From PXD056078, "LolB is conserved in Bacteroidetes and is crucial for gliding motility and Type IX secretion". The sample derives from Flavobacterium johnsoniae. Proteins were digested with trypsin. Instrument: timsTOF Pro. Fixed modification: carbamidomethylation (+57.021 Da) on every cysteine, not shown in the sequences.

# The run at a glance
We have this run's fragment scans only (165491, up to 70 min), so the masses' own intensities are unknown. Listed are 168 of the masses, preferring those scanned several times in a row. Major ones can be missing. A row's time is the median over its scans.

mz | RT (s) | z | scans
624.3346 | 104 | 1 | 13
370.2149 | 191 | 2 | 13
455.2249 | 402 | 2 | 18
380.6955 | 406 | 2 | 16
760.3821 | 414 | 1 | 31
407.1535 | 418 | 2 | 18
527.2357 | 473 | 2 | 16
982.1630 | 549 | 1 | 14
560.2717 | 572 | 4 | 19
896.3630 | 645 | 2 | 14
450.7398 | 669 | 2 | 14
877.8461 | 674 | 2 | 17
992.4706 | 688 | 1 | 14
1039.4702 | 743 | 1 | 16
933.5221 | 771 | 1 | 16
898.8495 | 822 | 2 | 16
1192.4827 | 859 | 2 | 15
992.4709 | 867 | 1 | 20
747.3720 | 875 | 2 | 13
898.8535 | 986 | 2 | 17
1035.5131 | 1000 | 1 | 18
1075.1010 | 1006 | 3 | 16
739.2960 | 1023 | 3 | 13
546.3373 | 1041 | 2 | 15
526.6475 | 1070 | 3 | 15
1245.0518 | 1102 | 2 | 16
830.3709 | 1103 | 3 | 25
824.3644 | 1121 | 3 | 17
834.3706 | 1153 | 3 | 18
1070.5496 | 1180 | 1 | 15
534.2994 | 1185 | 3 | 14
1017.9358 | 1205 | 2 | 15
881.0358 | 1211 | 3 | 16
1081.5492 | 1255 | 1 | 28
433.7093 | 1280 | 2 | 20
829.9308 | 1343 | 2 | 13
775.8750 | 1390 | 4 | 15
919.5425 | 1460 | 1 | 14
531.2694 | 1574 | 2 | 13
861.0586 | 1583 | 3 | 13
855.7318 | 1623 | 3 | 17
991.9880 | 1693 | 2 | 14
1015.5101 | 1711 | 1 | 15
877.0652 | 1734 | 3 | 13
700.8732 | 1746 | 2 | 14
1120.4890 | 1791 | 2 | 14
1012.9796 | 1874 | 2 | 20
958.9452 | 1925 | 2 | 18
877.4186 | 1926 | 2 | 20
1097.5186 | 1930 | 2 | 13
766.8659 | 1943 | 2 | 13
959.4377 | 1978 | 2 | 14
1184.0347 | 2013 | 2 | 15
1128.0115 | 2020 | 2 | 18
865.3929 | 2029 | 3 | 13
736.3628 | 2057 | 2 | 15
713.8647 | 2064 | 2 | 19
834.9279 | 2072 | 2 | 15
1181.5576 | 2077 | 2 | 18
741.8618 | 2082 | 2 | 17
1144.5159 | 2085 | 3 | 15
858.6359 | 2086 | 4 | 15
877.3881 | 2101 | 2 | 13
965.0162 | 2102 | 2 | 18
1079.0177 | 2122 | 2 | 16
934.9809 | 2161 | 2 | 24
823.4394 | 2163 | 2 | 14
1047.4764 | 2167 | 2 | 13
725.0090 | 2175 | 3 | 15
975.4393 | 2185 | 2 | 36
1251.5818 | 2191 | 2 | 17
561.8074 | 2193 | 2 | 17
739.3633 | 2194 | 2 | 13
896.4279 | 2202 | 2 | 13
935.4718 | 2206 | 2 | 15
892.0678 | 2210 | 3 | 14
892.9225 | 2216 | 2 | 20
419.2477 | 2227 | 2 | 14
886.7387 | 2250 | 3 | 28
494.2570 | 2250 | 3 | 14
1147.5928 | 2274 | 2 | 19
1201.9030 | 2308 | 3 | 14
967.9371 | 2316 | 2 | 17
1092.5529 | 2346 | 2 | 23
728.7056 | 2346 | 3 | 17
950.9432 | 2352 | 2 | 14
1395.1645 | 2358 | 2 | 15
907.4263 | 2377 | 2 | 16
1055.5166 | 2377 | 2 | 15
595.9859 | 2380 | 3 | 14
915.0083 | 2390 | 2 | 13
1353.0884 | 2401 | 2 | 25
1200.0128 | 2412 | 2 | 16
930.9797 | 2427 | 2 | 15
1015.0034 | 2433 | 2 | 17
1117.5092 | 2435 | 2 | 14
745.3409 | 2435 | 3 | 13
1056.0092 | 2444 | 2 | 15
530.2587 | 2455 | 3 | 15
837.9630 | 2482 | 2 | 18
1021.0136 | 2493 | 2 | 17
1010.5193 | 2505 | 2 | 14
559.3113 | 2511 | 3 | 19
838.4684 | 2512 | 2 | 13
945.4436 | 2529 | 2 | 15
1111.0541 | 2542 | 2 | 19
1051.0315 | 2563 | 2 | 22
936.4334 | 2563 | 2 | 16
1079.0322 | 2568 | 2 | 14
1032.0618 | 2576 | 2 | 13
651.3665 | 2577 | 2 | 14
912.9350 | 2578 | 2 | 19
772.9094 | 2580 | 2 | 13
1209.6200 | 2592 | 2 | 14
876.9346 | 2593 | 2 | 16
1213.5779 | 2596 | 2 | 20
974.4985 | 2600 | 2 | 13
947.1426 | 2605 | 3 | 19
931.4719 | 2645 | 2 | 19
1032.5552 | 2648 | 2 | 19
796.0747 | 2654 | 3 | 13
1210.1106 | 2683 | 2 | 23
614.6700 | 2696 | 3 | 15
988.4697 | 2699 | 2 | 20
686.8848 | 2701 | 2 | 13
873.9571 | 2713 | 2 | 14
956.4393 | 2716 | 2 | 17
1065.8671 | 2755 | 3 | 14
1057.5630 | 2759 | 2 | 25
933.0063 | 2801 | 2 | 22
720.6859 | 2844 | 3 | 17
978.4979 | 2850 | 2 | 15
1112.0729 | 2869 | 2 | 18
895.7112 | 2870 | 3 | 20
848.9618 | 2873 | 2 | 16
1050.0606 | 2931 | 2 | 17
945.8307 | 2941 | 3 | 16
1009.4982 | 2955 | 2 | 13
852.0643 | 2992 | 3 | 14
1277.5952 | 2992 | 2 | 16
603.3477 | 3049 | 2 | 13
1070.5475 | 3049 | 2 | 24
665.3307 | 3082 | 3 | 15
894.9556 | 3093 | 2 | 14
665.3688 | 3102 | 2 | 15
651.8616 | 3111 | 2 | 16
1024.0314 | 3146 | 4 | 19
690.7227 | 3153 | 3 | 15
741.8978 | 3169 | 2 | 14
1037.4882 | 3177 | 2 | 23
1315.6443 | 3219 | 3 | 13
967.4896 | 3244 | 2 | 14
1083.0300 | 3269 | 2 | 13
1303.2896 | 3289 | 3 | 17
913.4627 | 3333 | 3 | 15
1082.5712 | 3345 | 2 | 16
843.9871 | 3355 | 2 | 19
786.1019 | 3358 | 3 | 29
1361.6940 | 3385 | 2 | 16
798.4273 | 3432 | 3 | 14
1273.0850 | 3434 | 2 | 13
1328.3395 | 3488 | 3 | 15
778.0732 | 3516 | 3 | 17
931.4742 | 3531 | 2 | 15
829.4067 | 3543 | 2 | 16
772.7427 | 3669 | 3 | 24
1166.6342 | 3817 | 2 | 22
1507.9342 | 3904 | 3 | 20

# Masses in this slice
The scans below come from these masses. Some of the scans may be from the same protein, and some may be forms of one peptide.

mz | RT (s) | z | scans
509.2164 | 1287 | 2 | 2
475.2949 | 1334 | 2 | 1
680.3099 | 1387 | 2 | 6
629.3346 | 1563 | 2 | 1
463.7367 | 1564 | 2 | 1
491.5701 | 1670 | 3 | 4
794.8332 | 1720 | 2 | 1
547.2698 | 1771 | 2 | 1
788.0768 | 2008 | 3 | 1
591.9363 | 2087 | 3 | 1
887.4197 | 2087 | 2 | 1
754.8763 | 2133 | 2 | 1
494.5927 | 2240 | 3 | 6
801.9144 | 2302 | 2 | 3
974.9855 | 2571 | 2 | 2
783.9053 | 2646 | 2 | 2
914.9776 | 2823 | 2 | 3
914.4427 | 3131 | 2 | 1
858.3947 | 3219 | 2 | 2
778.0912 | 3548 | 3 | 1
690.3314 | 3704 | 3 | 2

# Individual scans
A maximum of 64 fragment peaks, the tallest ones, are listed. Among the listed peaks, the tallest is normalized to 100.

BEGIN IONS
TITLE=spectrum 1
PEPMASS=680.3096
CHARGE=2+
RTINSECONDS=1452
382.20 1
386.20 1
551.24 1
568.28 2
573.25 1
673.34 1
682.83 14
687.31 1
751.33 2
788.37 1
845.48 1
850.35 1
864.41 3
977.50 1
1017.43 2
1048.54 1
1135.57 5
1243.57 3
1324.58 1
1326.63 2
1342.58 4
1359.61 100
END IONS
Candidate: WRDDNYFTSR 0.90
Matched peaks: 573.25 b4 | 673.34 y5 | 850.35 b6 | 1017.43 y8 | 1359.61 precursor

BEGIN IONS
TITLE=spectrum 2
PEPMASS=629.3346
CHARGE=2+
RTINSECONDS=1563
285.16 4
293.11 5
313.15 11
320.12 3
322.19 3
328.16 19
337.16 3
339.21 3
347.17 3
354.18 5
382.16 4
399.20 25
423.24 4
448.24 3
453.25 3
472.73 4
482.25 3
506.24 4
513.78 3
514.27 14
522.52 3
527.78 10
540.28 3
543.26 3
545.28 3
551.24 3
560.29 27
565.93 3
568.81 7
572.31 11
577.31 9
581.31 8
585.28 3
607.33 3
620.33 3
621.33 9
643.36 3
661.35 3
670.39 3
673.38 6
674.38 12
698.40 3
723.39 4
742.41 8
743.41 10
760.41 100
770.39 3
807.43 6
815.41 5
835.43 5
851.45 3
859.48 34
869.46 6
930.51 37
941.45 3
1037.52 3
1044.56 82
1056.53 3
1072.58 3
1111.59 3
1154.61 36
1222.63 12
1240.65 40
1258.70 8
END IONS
Candidate: NVNAVSLHTFR 0.99
Matched peaks: 285.16 VNA internal | 322.19 y2 | 328.16 b3 | 399.20 b4 | 423.24 y3 | 513.78 y9-H2O++ | 514.27 y9-NH3++ | 560.29 y4 | 572.31 y10++ | 620.33 precursor-H2O++ | 673.38 y5 | 742.41 y6-H2O | 760.41 y6 | 835.43 b8 | 859.48 y7 | 930.51 y8 | 1044.56 y9

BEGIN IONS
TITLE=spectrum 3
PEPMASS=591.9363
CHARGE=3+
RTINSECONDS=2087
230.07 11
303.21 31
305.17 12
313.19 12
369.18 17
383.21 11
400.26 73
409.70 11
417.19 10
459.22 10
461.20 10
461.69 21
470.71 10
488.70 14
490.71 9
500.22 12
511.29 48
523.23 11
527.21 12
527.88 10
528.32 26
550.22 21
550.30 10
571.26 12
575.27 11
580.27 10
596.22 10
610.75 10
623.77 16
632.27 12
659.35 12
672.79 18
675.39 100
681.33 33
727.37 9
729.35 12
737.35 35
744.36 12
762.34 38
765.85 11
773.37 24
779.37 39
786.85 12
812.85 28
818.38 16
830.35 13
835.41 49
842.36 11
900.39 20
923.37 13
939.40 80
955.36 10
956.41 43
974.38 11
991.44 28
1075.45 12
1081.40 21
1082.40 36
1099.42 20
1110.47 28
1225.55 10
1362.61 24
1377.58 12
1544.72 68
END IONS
Candidate: DNALHLDCCFQPVGK 0.99
Matched peaks: 230.07 b2 | 400.26 y4 | 409.70 y7-NH3++ | 461.20 b8-H2O++ | 461.69 b8-NH3++ | 511.29 y5-NH3 | 528.32 y5 | 550.22 b9++ | 623.77 b10++ | 675.39 y6 | 737.35 y12++ | 762.34 b7-NH3 | 779.37 b7 | 818.38 y7-NH3 | 835.41 y7 | 939.40 b8 | 1081.40 b9-H2O | 1082.40 b9-NH3 | 1099.42 b9 | 1110.47 y9 | 1544.72 y13

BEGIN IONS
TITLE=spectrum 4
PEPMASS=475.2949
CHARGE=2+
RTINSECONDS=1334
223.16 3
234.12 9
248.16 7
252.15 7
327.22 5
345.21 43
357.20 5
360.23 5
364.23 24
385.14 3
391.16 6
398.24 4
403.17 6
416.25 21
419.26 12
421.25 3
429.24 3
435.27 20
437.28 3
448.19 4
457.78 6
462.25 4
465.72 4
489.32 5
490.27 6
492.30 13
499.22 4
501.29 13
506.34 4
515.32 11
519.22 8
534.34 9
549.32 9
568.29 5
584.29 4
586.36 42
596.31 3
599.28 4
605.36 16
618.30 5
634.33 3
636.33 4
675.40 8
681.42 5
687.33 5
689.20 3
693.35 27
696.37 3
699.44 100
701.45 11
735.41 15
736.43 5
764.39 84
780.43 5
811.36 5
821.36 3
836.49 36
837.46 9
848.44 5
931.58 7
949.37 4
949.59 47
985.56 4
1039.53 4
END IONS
Candidate: LHLAVAPTK 0.99
Matched peaks: 248.16 y2 | 345.21 y3 | 364.23 b3 | 398.24 y4-H2O | 416.25 y4 | 435.27 b4 | 515.32 y5 | 534.34 b5 | 586.36 y6 | 699.44 y7 | 836.49 y8 | 949.59 precursor

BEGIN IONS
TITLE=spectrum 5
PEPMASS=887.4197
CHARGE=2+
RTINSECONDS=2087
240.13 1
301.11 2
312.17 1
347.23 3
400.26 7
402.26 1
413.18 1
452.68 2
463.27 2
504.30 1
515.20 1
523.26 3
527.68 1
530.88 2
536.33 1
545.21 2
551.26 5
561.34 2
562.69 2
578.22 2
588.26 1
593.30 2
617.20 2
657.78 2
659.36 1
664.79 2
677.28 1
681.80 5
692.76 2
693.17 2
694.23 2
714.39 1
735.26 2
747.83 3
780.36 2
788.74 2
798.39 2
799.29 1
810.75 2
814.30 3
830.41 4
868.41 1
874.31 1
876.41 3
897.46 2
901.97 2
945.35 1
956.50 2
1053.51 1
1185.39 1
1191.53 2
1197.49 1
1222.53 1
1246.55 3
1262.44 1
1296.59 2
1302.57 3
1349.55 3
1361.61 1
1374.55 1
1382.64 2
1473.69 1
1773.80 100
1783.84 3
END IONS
Candidate: DNALHLDCCFQPVGK 0.60
Matched peaks: 301.11 b3 | 400.26 y4 | 523.26 a5 | 551.26 b5 | 1374.55 b11 | 1473.69 y12 | 1773.80 precursor

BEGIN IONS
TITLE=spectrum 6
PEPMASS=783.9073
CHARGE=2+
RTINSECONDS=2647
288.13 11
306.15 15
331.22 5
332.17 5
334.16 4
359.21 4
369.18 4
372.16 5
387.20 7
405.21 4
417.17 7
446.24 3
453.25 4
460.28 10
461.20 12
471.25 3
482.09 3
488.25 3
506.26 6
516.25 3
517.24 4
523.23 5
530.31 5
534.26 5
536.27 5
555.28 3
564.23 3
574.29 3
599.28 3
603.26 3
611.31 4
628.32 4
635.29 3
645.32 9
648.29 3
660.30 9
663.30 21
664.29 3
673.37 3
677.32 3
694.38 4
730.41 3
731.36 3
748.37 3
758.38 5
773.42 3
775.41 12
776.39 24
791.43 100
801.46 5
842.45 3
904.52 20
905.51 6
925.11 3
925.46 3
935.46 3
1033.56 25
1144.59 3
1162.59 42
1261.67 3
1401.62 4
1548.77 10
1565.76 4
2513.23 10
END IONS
Candidate: GFTVEEIPYAEIAK 0.99
Matched peaks: 288.13 b3-H2O | 306.15 b3 | 387.20 b4-H2O | 405.21 b4 | 460.28 y4 | 461.20 PYAE internal | 471.25 VEEI internal | 516.25 b5-H2O | 534.26 b5 | 574.29 PYAEI internal | 663.30 b6 | 694.38 y6 | 758.38 b7-H2O | 773.42 y7-H2O | 775.41 precursor-NH3++ | 776.39 b7 | 791.43 y7 | 904.52 y8 | 1033.56 y9 | 1144.59 y10-H2O | 1162.59 y10 | 1261.67 y11

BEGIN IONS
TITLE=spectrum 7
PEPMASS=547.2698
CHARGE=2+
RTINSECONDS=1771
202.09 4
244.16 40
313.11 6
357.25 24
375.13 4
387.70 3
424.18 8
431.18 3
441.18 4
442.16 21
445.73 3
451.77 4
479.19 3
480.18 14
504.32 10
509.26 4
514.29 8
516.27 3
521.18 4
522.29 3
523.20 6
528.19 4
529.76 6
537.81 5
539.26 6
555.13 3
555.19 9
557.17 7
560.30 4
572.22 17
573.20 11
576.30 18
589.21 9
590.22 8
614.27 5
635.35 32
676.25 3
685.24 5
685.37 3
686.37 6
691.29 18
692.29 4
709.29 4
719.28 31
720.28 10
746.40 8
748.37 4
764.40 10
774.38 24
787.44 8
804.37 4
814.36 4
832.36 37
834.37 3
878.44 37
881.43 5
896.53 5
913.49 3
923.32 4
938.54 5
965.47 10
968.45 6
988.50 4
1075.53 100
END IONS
Candidate: QSNEMFLPK 0.99
Matched peaks: 244.16 y2 | 313.11 b3-NH3 | 357.25 y3 | 573.20 b5-NH3 | 590.22 b5 | 635.35 y5 | 719.28 b6-H2O | 764.40 y6 | 832.36 b7-H2O | 878.44 y7 | 965.47 y8

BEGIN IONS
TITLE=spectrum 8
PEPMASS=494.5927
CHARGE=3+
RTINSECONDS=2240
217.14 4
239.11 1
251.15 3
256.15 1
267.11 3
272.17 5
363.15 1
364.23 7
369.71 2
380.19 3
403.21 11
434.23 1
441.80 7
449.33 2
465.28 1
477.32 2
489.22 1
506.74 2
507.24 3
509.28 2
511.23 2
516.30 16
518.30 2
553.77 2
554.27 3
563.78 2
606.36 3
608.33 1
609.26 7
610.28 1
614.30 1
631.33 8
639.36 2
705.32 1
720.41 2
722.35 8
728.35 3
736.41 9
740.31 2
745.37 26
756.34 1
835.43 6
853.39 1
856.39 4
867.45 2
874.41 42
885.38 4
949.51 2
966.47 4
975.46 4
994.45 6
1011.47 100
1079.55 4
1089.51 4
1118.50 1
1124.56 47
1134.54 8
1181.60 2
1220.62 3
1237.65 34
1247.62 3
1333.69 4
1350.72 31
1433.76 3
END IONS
Candidate: MLILHENDLMPR 0.99
Matched peaks: 217.14 a2 | 239.11 HE-CO internal | 251.15 LH internal | 267.11 HE internal | 272.17 y2 | 364.23 ILH internal | 403.21 y3 | 477.32 LILH internal | 516.30 y4 | 553.77 y9-H2O++ | 554.27 y9-NH3++ | 614.30 y5-NH3 | 631.33 y5 | 728.35 y6-NH3 | 745.37 y6 | 856.39 y7-H2O | 874.41 y7 | 966.47 b8 | 994.45 y8-NH3 | 1011.47 y8 | 1079.55 b9 | 1124.56 y9 | 1220.62 y10-NH3 | 1237.65 y10 | 1333.69 y11-NH3 | 1350.72 y11

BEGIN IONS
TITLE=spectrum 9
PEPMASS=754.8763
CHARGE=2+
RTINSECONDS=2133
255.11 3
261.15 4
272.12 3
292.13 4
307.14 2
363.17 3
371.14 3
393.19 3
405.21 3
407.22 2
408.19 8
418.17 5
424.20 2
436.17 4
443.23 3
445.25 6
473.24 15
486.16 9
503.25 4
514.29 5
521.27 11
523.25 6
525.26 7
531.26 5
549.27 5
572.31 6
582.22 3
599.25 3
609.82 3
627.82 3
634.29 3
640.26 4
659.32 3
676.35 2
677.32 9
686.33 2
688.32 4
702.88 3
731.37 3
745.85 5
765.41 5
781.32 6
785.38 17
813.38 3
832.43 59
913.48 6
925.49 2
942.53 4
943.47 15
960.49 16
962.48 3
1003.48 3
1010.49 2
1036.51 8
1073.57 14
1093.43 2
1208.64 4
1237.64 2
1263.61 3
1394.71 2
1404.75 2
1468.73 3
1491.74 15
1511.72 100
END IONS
Candidate: GSGAYLQPYVYYK 0.90
Matched peaks: 255.11 b4-H2O | 292.13 GAY internal | 405.21 YLQ internal | 473.24 y3 | 521.27 a6 | 531.26 b6-H2O | 549.27 b6 | 572.31 y4 | 659.32 b7-H2O | 677.32 b7 | 686.33 PYVYY internal | 832.43 y6 | 960.49 y7 | 1036.51 b10 | 1073.57 y8

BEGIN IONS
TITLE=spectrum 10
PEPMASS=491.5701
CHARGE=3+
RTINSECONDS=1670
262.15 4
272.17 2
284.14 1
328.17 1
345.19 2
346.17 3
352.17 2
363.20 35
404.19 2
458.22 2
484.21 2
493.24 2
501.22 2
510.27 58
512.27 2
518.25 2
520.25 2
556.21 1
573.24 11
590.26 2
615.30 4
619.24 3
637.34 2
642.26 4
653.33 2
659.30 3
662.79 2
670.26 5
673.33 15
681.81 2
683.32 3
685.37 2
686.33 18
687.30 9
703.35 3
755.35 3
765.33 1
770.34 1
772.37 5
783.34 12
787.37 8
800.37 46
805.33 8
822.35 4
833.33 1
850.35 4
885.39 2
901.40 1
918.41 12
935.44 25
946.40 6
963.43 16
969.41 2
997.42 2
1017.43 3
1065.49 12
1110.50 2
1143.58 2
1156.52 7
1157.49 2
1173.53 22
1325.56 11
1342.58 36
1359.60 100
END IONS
Relative to scan 1, this peptide measures about 113.08 Da heavier. Recurring here: that scan's y5 and y8. Moved by the same mass: that scan's b4 to 686.33 (b5 here), b6 to 963.43 (b7 here).
Candidate: IWRDDNYFTSR 0.99
Matched peaks: 262.15 y2 | 328.17 y5-H2O++ | 345.19 y3-H2O | 346.17 y3-NH3 | 363.20 y3 | 493.24 y4-NH3 | 510.27 y4 | 573.24 WRDD internal | 673.33 y5 | 686.33 b5 | 770.34 y6-NH3 | 772.37 a6 | 783.34 b6-NH3 | 787.37 y6 | 800.37 b6 | 935.44 a7 | 946.40 b7-NH3 | 963.43 b7 | 1017.43 y8 | 1110.50 b8 | 1173.53 y9 | 1342.58 y10-NH3 | 1359.60 y10

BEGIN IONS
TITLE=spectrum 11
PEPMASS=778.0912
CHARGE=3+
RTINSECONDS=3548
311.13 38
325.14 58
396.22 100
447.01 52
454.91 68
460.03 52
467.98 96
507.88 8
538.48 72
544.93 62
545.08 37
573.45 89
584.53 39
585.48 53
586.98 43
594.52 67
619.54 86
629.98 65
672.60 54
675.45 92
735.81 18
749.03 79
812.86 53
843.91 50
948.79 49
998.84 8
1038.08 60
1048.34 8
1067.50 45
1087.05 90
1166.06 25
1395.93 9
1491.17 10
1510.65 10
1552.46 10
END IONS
Candidate: IFKLASMLFITALVFNSCEK 0.45
Matched peaks: 396.22 b7++ | 1067.50 y9

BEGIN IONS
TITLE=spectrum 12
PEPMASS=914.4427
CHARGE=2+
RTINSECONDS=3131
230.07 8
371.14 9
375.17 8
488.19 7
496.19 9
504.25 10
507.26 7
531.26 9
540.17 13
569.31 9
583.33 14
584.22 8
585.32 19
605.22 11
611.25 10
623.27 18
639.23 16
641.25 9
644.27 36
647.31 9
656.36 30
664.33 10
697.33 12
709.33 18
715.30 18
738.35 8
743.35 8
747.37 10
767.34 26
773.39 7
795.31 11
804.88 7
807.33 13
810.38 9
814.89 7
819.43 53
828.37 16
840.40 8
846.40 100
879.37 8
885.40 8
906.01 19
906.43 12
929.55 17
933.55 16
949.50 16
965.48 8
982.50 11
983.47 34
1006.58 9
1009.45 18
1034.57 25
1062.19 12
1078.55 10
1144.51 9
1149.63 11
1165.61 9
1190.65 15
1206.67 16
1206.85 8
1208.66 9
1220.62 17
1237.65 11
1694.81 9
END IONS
Candidate: APVTSSIYYPSASWDAL 0.90
Matched peaks: 504.25 y4 | 644.27 PSASWD internal | 656.36 b7 | 819.43 b8 | 828.37 y8-H2O | 846.40 y8 | 982.50 b9 | 1009.45 y9

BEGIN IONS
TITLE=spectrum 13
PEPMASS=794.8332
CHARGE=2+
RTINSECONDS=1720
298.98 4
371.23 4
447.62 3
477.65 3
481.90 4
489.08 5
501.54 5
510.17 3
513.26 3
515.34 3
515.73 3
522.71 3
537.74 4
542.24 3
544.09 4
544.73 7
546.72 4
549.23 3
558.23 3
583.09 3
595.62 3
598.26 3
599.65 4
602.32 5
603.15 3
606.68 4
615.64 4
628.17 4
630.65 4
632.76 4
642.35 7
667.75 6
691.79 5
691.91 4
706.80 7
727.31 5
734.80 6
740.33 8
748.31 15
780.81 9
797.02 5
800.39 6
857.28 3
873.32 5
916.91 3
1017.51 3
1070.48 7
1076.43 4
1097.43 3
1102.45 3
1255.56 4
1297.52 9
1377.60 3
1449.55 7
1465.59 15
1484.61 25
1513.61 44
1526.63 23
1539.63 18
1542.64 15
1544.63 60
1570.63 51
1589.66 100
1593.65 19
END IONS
Candidate: no peptide assigned

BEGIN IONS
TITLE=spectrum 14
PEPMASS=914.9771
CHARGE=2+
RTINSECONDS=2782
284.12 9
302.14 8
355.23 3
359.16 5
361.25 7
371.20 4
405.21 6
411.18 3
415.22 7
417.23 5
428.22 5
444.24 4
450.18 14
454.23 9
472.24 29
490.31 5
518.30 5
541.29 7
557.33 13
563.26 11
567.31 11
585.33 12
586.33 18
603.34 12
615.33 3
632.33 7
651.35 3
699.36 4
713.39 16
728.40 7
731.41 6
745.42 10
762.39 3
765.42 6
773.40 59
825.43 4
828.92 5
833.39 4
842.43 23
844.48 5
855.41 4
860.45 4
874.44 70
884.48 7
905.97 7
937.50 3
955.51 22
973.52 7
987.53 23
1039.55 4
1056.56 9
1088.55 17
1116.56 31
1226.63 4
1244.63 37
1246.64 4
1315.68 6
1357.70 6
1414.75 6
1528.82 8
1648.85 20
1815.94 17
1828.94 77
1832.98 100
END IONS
Candidate: ATEIGIQEITPIICDR 0.99
Matched peaks: 284.12 b3-H2O | 302.14 b3 | 415.22 b4 | 444.24 a5 | 450.18 y3 | 454.23 b5-H2O | 472.24 b5 | 557.33 a6 | 563.26 y4 | 567.31 b6-H2O | 585.33 b6 | 699.36 y12-NH3++ | 713.39 b7 | 773.40 y6 | 828.92 y14++ | 842.43 b8 | 874.44 y7 | 905.97 precursor-H2O++ | 937.50 b9-H2O | 955.51 b9 | 987.53 y8 | 1056.56 b10 | 1116.56 y9 | 1226.63 y10-H2O | 1244.63 y10 | 1357.70 y11 | 1414.75 y12 | 1828.94 precursor

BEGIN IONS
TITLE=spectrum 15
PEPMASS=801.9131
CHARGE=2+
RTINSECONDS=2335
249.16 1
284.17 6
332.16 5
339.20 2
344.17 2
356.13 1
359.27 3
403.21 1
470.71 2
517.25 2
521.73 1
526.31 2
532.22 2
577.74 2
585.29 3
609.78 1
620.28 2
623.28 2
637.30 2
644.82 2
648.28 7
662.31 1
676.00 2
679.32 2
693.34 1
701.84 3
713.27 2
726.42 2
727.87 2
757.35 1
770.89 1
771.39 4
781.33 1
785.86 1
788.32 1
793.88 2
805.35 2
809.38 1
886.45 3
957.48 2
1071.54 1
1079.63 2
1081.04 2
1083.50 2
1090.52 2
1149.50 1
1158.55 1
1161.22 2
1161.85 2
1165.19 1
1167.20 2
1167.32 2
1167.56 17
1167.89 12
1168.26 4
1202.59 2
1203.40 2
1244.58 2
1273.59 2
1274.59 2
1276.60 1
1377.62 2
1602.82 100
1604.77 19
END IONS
Candidate: GFREEADYLYLVK 0.90
Matched peaks: 344.17 b3-NH3 | 359.27 y3 | 679.32 b11++ | 788.32 b7-NH3 | 805.35 b7 | 1244.58 b10 | 1602.82 precursor
Further peaks fit a co-eluting peptide: AM(ox)LANMACSLIEHK [z=2] - 284.17 y2 | 332.16 b3 | 648.28 b6 | 886.45 y7 | 957.48 y8

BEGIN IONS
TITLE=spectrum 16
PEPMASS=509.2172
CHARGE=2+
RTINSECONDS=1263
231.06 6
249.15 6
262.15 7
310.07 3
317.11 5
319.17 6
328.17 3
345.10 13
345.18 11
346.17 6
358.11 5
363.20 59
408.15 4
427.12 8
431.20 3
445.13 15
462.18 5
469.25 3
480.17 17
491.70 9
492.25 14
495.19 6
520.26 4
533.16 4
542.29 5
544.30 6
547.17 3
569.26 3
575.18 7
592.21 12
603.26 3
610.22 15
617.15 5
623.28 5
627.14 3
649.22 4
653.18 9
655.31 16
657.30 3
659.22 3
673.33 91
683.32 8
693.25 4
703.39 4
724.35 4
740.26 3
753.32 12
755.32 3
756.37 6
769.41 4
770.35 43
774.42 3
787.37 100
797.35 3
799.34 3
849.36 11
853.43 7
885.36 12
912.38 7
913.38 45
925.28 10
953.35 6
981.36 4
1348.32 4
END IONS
Relative to scan 10, the neutral mass is about 455.27 Da lighter. Shared peaks include that scan's y2, y3, y5 and y6. Shifted by that mass: that scan's b5 to 231.06 (b2 here), b6 to 345.10 (b3 here).
Candidate: DDNYFTSR 0.98
Matched peaks: 231.06 b2 | 262.15 y2 | 317.11 a3 | 328.17 y5-H2O++ | 345.10 b3 | 345.18 y3-H2O | 346.17 y3-NH3 | 363.20 y3 | 492.25 y4-H2O | 655.31 y5-H2O | 673.33 y5 | 770.35 y6-NH3 | 787.37 y6 | 885.36 y7-NH3

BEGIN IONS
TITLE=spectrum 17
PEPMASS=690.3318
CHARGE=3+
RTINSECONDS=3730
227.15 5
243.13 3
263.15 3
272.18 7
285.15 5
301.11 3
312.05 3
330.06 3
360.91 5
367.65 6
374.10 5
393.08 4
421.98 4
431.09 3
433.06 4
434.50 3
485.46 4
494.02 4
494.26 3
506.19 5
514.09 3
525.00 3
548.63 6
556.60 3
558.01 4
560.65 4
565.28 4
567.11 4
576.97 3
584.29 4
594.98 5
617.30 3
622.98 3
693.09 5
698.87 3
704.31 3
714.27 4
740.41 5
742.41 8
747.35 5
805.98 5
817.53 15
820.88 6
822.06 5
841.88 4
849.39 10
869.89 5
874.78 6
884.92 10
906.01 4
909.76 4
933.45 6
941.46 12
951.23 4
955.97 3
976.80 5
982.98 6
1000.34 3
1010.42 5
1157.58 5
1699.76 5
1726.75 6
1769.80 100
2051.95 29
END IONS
Candidate: no peptide assigned

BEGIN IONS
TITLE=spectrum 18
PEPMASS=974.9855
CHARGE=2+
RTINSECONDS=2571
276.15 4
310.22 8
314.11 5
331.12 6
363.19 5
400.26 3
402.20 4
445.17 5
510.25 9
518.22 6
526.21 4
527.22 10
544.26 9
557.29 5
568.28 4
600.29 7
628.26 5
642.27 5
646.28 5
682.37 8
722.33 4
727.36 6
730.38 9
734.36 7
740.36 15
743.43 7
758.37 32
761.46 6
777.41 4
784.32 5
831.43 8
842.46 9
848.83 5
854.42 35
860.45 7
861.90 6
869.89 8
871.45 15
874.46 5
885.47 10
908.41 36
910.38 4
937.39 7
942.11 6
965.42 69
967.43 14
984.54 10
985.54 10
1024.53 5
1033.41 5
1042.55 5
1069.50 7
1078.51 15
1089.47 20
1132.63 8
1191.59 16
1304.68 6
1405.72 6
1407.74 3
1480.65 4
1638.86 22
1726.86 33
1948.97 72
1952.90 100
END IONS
Candidate: SNENVTLLIGPEGDFSEK 0.99
Matched peaks: 276.15 y2 | 331.12 b3 | 363.19 y3 | 445.17 b4 | 510.25 y4 | 628.26 b6-NH3 | 730.38 a7 | 740.36 b7-H2O | 758.37 b7 | 854.42 b8-NH3 | 871.45 b8 | 874.46 y16++ | 908.41 y8 | 965.42 y9 | 984.54 b9 | 985.54 b9 isotope | 1024.53 b10-NH3 | 1078.51 y10 | 1191.59 y11 | 1304.68 y12 | 1405.72 y13

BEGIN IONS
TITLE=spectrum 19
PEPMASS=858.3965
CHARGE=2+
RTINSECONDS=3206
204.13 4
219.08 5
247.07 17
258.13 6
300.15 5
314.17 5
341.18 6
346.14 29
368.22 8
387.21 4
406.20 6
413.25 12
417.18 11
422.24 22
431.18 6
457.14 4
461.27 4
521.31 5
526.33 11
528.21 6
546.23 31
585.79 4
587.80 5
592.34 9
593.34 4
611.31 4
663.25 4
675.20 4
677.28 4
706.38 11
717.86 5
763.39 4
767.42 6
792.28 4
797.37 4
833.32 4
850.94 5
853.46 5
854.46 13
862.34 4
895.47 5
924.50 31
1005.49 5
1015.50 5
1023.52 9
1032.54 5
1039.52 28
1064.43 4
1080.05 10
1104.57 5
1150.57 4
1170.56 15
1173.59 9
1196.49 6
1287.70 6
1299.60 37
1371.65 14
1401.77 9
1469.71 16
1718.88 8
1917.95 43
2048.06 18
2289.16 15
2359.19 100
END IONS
Candidate: DMVAEMDAFNAVFQK 0.99
Matched peaks: 219.08 a2 | 247.07 b2 | 300.15 VAE internal | 346.14 b3 | 417.18 b4 | 422.24 y3 | 521.31 y4 | 528.21 b5-H2O | 546.23 b5 | 585.79 y10++ | 592.34 y5 | 706.38 y6 | 792.28 b7 | 853.46 y7 | 924.50 y8 | 1039.52 y9 | 1170.56 y10 | 1299.60 y11 | 1469.71 y13
Further peaks fit a co-eluting peptide: VIAELQEAADLMLAADDKNVTVNK [z=3] - 526.33 b5 | 854.46 b8 | 1032.54 y9 | 1917.95 y18 | 2359.19 y22

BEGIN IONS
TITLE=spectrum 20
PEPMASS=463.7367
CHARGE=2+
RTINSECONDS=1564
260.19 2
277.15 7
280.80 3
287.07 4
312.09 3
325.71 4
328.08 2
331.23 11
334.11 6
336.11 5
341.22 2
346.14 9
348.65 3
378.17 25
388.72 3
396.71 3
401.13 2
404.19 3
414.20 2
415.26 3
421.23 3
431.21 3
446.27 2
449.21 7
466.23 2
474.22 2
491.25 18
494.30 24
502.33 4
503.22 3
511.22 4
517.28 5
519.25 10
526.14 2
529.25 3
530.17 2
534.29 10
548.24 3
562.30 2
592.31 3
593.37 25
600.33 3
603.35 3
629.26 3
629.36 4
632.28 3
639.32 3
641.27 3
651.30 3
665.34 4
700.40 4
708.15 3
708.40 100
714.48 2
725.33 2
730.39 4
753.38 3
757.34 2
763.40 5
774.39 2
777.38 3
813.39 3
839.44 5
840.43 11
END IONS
Candidate: SMDVYIAK 0.99
Matched peaks: 331.23 y3 | 334.11 b3 | 346.14 MDV internal | 378.17 DVY internal | 491.25 DVYI internal | 494.30 y4 | 593.37 y5 | 708.40 y6 | 839.44 y7

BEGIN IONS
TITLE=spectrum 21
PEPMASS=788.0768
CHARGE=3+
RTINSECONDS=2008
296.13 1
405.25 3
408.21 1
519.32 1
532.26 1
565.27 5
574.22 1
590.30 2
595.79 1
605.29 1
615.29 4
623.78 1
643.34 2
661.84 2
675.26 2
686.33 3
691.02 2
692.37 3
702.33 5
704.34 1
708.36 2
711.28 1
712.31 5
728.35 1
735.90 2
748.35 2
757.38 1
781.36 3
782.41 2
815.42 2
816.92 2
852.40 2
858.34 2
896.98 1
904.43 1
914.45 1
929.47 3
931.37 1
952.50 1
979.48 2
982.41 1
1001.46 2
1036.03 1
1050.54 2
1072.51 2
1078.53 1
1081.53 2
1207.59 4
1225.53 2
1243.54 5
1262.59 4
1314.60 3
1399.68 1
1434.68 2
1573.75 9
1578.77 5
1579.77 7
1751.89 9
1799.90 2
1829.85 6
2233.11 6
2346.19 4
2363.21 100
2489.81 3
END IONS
Candidate: KYLKSDEDVEILNIHGEGFR 0.99
Matched peaks: 405.25 b3 | 408.21 y7++ | 565.27 y5 | 595.79 b10-NH3++ | 691.02 y18+++ | 692.37 y12++ | 702.33 y6 | 708.36 b12-H2O++ | 782.41 precursor-NH3+++ | 815.42 y7 | 929.47 y8 | 979.48 b8 | 1036.03 y18++ | 1050.54 a9 | 1078.53 b9 | 1207.59 b10 | 1829.85 y16

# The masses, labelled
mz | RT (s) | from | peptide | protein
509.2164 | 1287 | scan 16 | DDNYFTSR | DNA-binding response regulator, OmpR family, contains REC and winged-helix (WHTH) domain (A0A1M5MBT7)
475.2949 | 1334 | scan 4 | LHLAVAPTK | Ribosomal RNA small subunit methyltransferase E (A5FB28)
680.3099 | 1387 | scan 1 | WRDDNYFTSR | DNA-binding response regulator, OmpR family, contains REC and winged-helix (WHTH) domain (A0A1M5MBT7)
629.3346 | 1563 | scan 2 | NVNAVSLHTFR | Polysaccharide lyase 14 domain-containing protein (A0A1M5N4Q3)
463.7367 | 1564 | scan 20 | SMDVYIAK | DNA-binding response regulator, OmpR family, contains REC and winged-helix (WHTH) domain (A0A1M5MBT7)
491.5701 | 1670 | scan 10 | IWRDDNYFTSR | DNA-binding response regulator, OmpR family, contains REC and winged-helix (WHTH) domain (A0A1M5MBT7)
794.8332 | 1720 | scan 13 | unlabelled | -
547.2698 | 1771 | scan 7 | QSNEMFLPK | Ribosomal RNA small subunit methyltransferase E (A5FB28)
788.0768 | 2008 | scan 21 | KYLKSDEDVEILNIHGEGFR | DNA-binding response regulator, OmpR family, contains REC and winged-helix (WHTH) domain (A0A1M5MBT7)
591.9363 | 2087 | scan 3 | DNALHLDCCFQPVGK | arginine deiminase (A5FN10)
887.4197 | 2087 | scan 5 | DNALHLDCCFQPVGK (uncertain) | arginine deiminase (A5FN10), if the peptide is right
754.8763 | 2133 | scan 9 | GSGAYLQPYVYYK | Polysaccharide lyase 14 domain-containing protein (A0A1M5N4Q3)
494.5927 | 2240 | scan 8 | MLILHENDLMPR | DNA-binding response regulator, OmpR family, contains REC and winged-helix (WHTH) domain (A0A1M5MBT7)
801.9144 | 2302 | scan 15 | GFREEADYLYLVK | arginine deiminase (A5FN10)
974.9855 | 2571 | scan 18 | SNENVTLLIGPEGDFSEK | Ribosomal RNA small subunit methyltransferase E (A5FB28)
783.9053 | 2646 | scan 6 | GFTVEEIPYAEIAK | arginine deiminase (A5FN10)
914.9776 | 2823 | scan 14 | ATEIGIQEITPIICDR | Ribosomal RNA small subunit methyltransferase E (A5FB28)
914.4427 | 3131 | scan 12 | APVTSSIYYPSASWDAL | Polysaccharide lyase 14 domain-containing protein (A0A1M5N4Q3)
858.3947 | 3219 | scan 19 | DMVAEMDAFNAVFQK | arginine deiminase (A5FN10)
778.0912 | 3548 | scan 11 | IFKLASMLFITALVFNSCEK (only a guess) | Polysaccharide lyase 14 domain-containing protein (A0A1M5N4Q3), if the peptide is right
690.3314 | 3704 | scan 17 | unlabelled | -

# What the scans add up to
- Scans 1, 8, 10, 16, 20 and 21: 6 peptides of DNA-binding response regulator, OmpR family, contains REC and winged-helix (WHTH) domain (SAMN05444388_104116, A0A1M5MBT7). These scans cover residues 171-182, 189-207 and 210-229 of its 238 residues.
- Scans 2, 9 and 12: 3 peptides of Polysaccharide lyase 14 domain-containing protein (SAMN05444388_104404, A0A1M5N4Q3). These scans cover residues 151-163, 227-237 and 246-262 of its 262 residues. Scan 11 may belong here too.
- Scans 3, 6, 15 and 19: 4 peptides of arginine deiminase (Fjoh_0366, A5FN10). These scans cover residues 52-66, 194-208, 217-229 and 276-289 of its 304 residues. Scan 5 may belong here too.
- Scans 4, 7, 14 and 18: 4 peptides of Ribosomal RNA small subunit methyltransferase E (Fjoh_4594, A5FB28). These scans cover residues 77-85, 97-112, 133-141 and 179-196 of its 235 residues.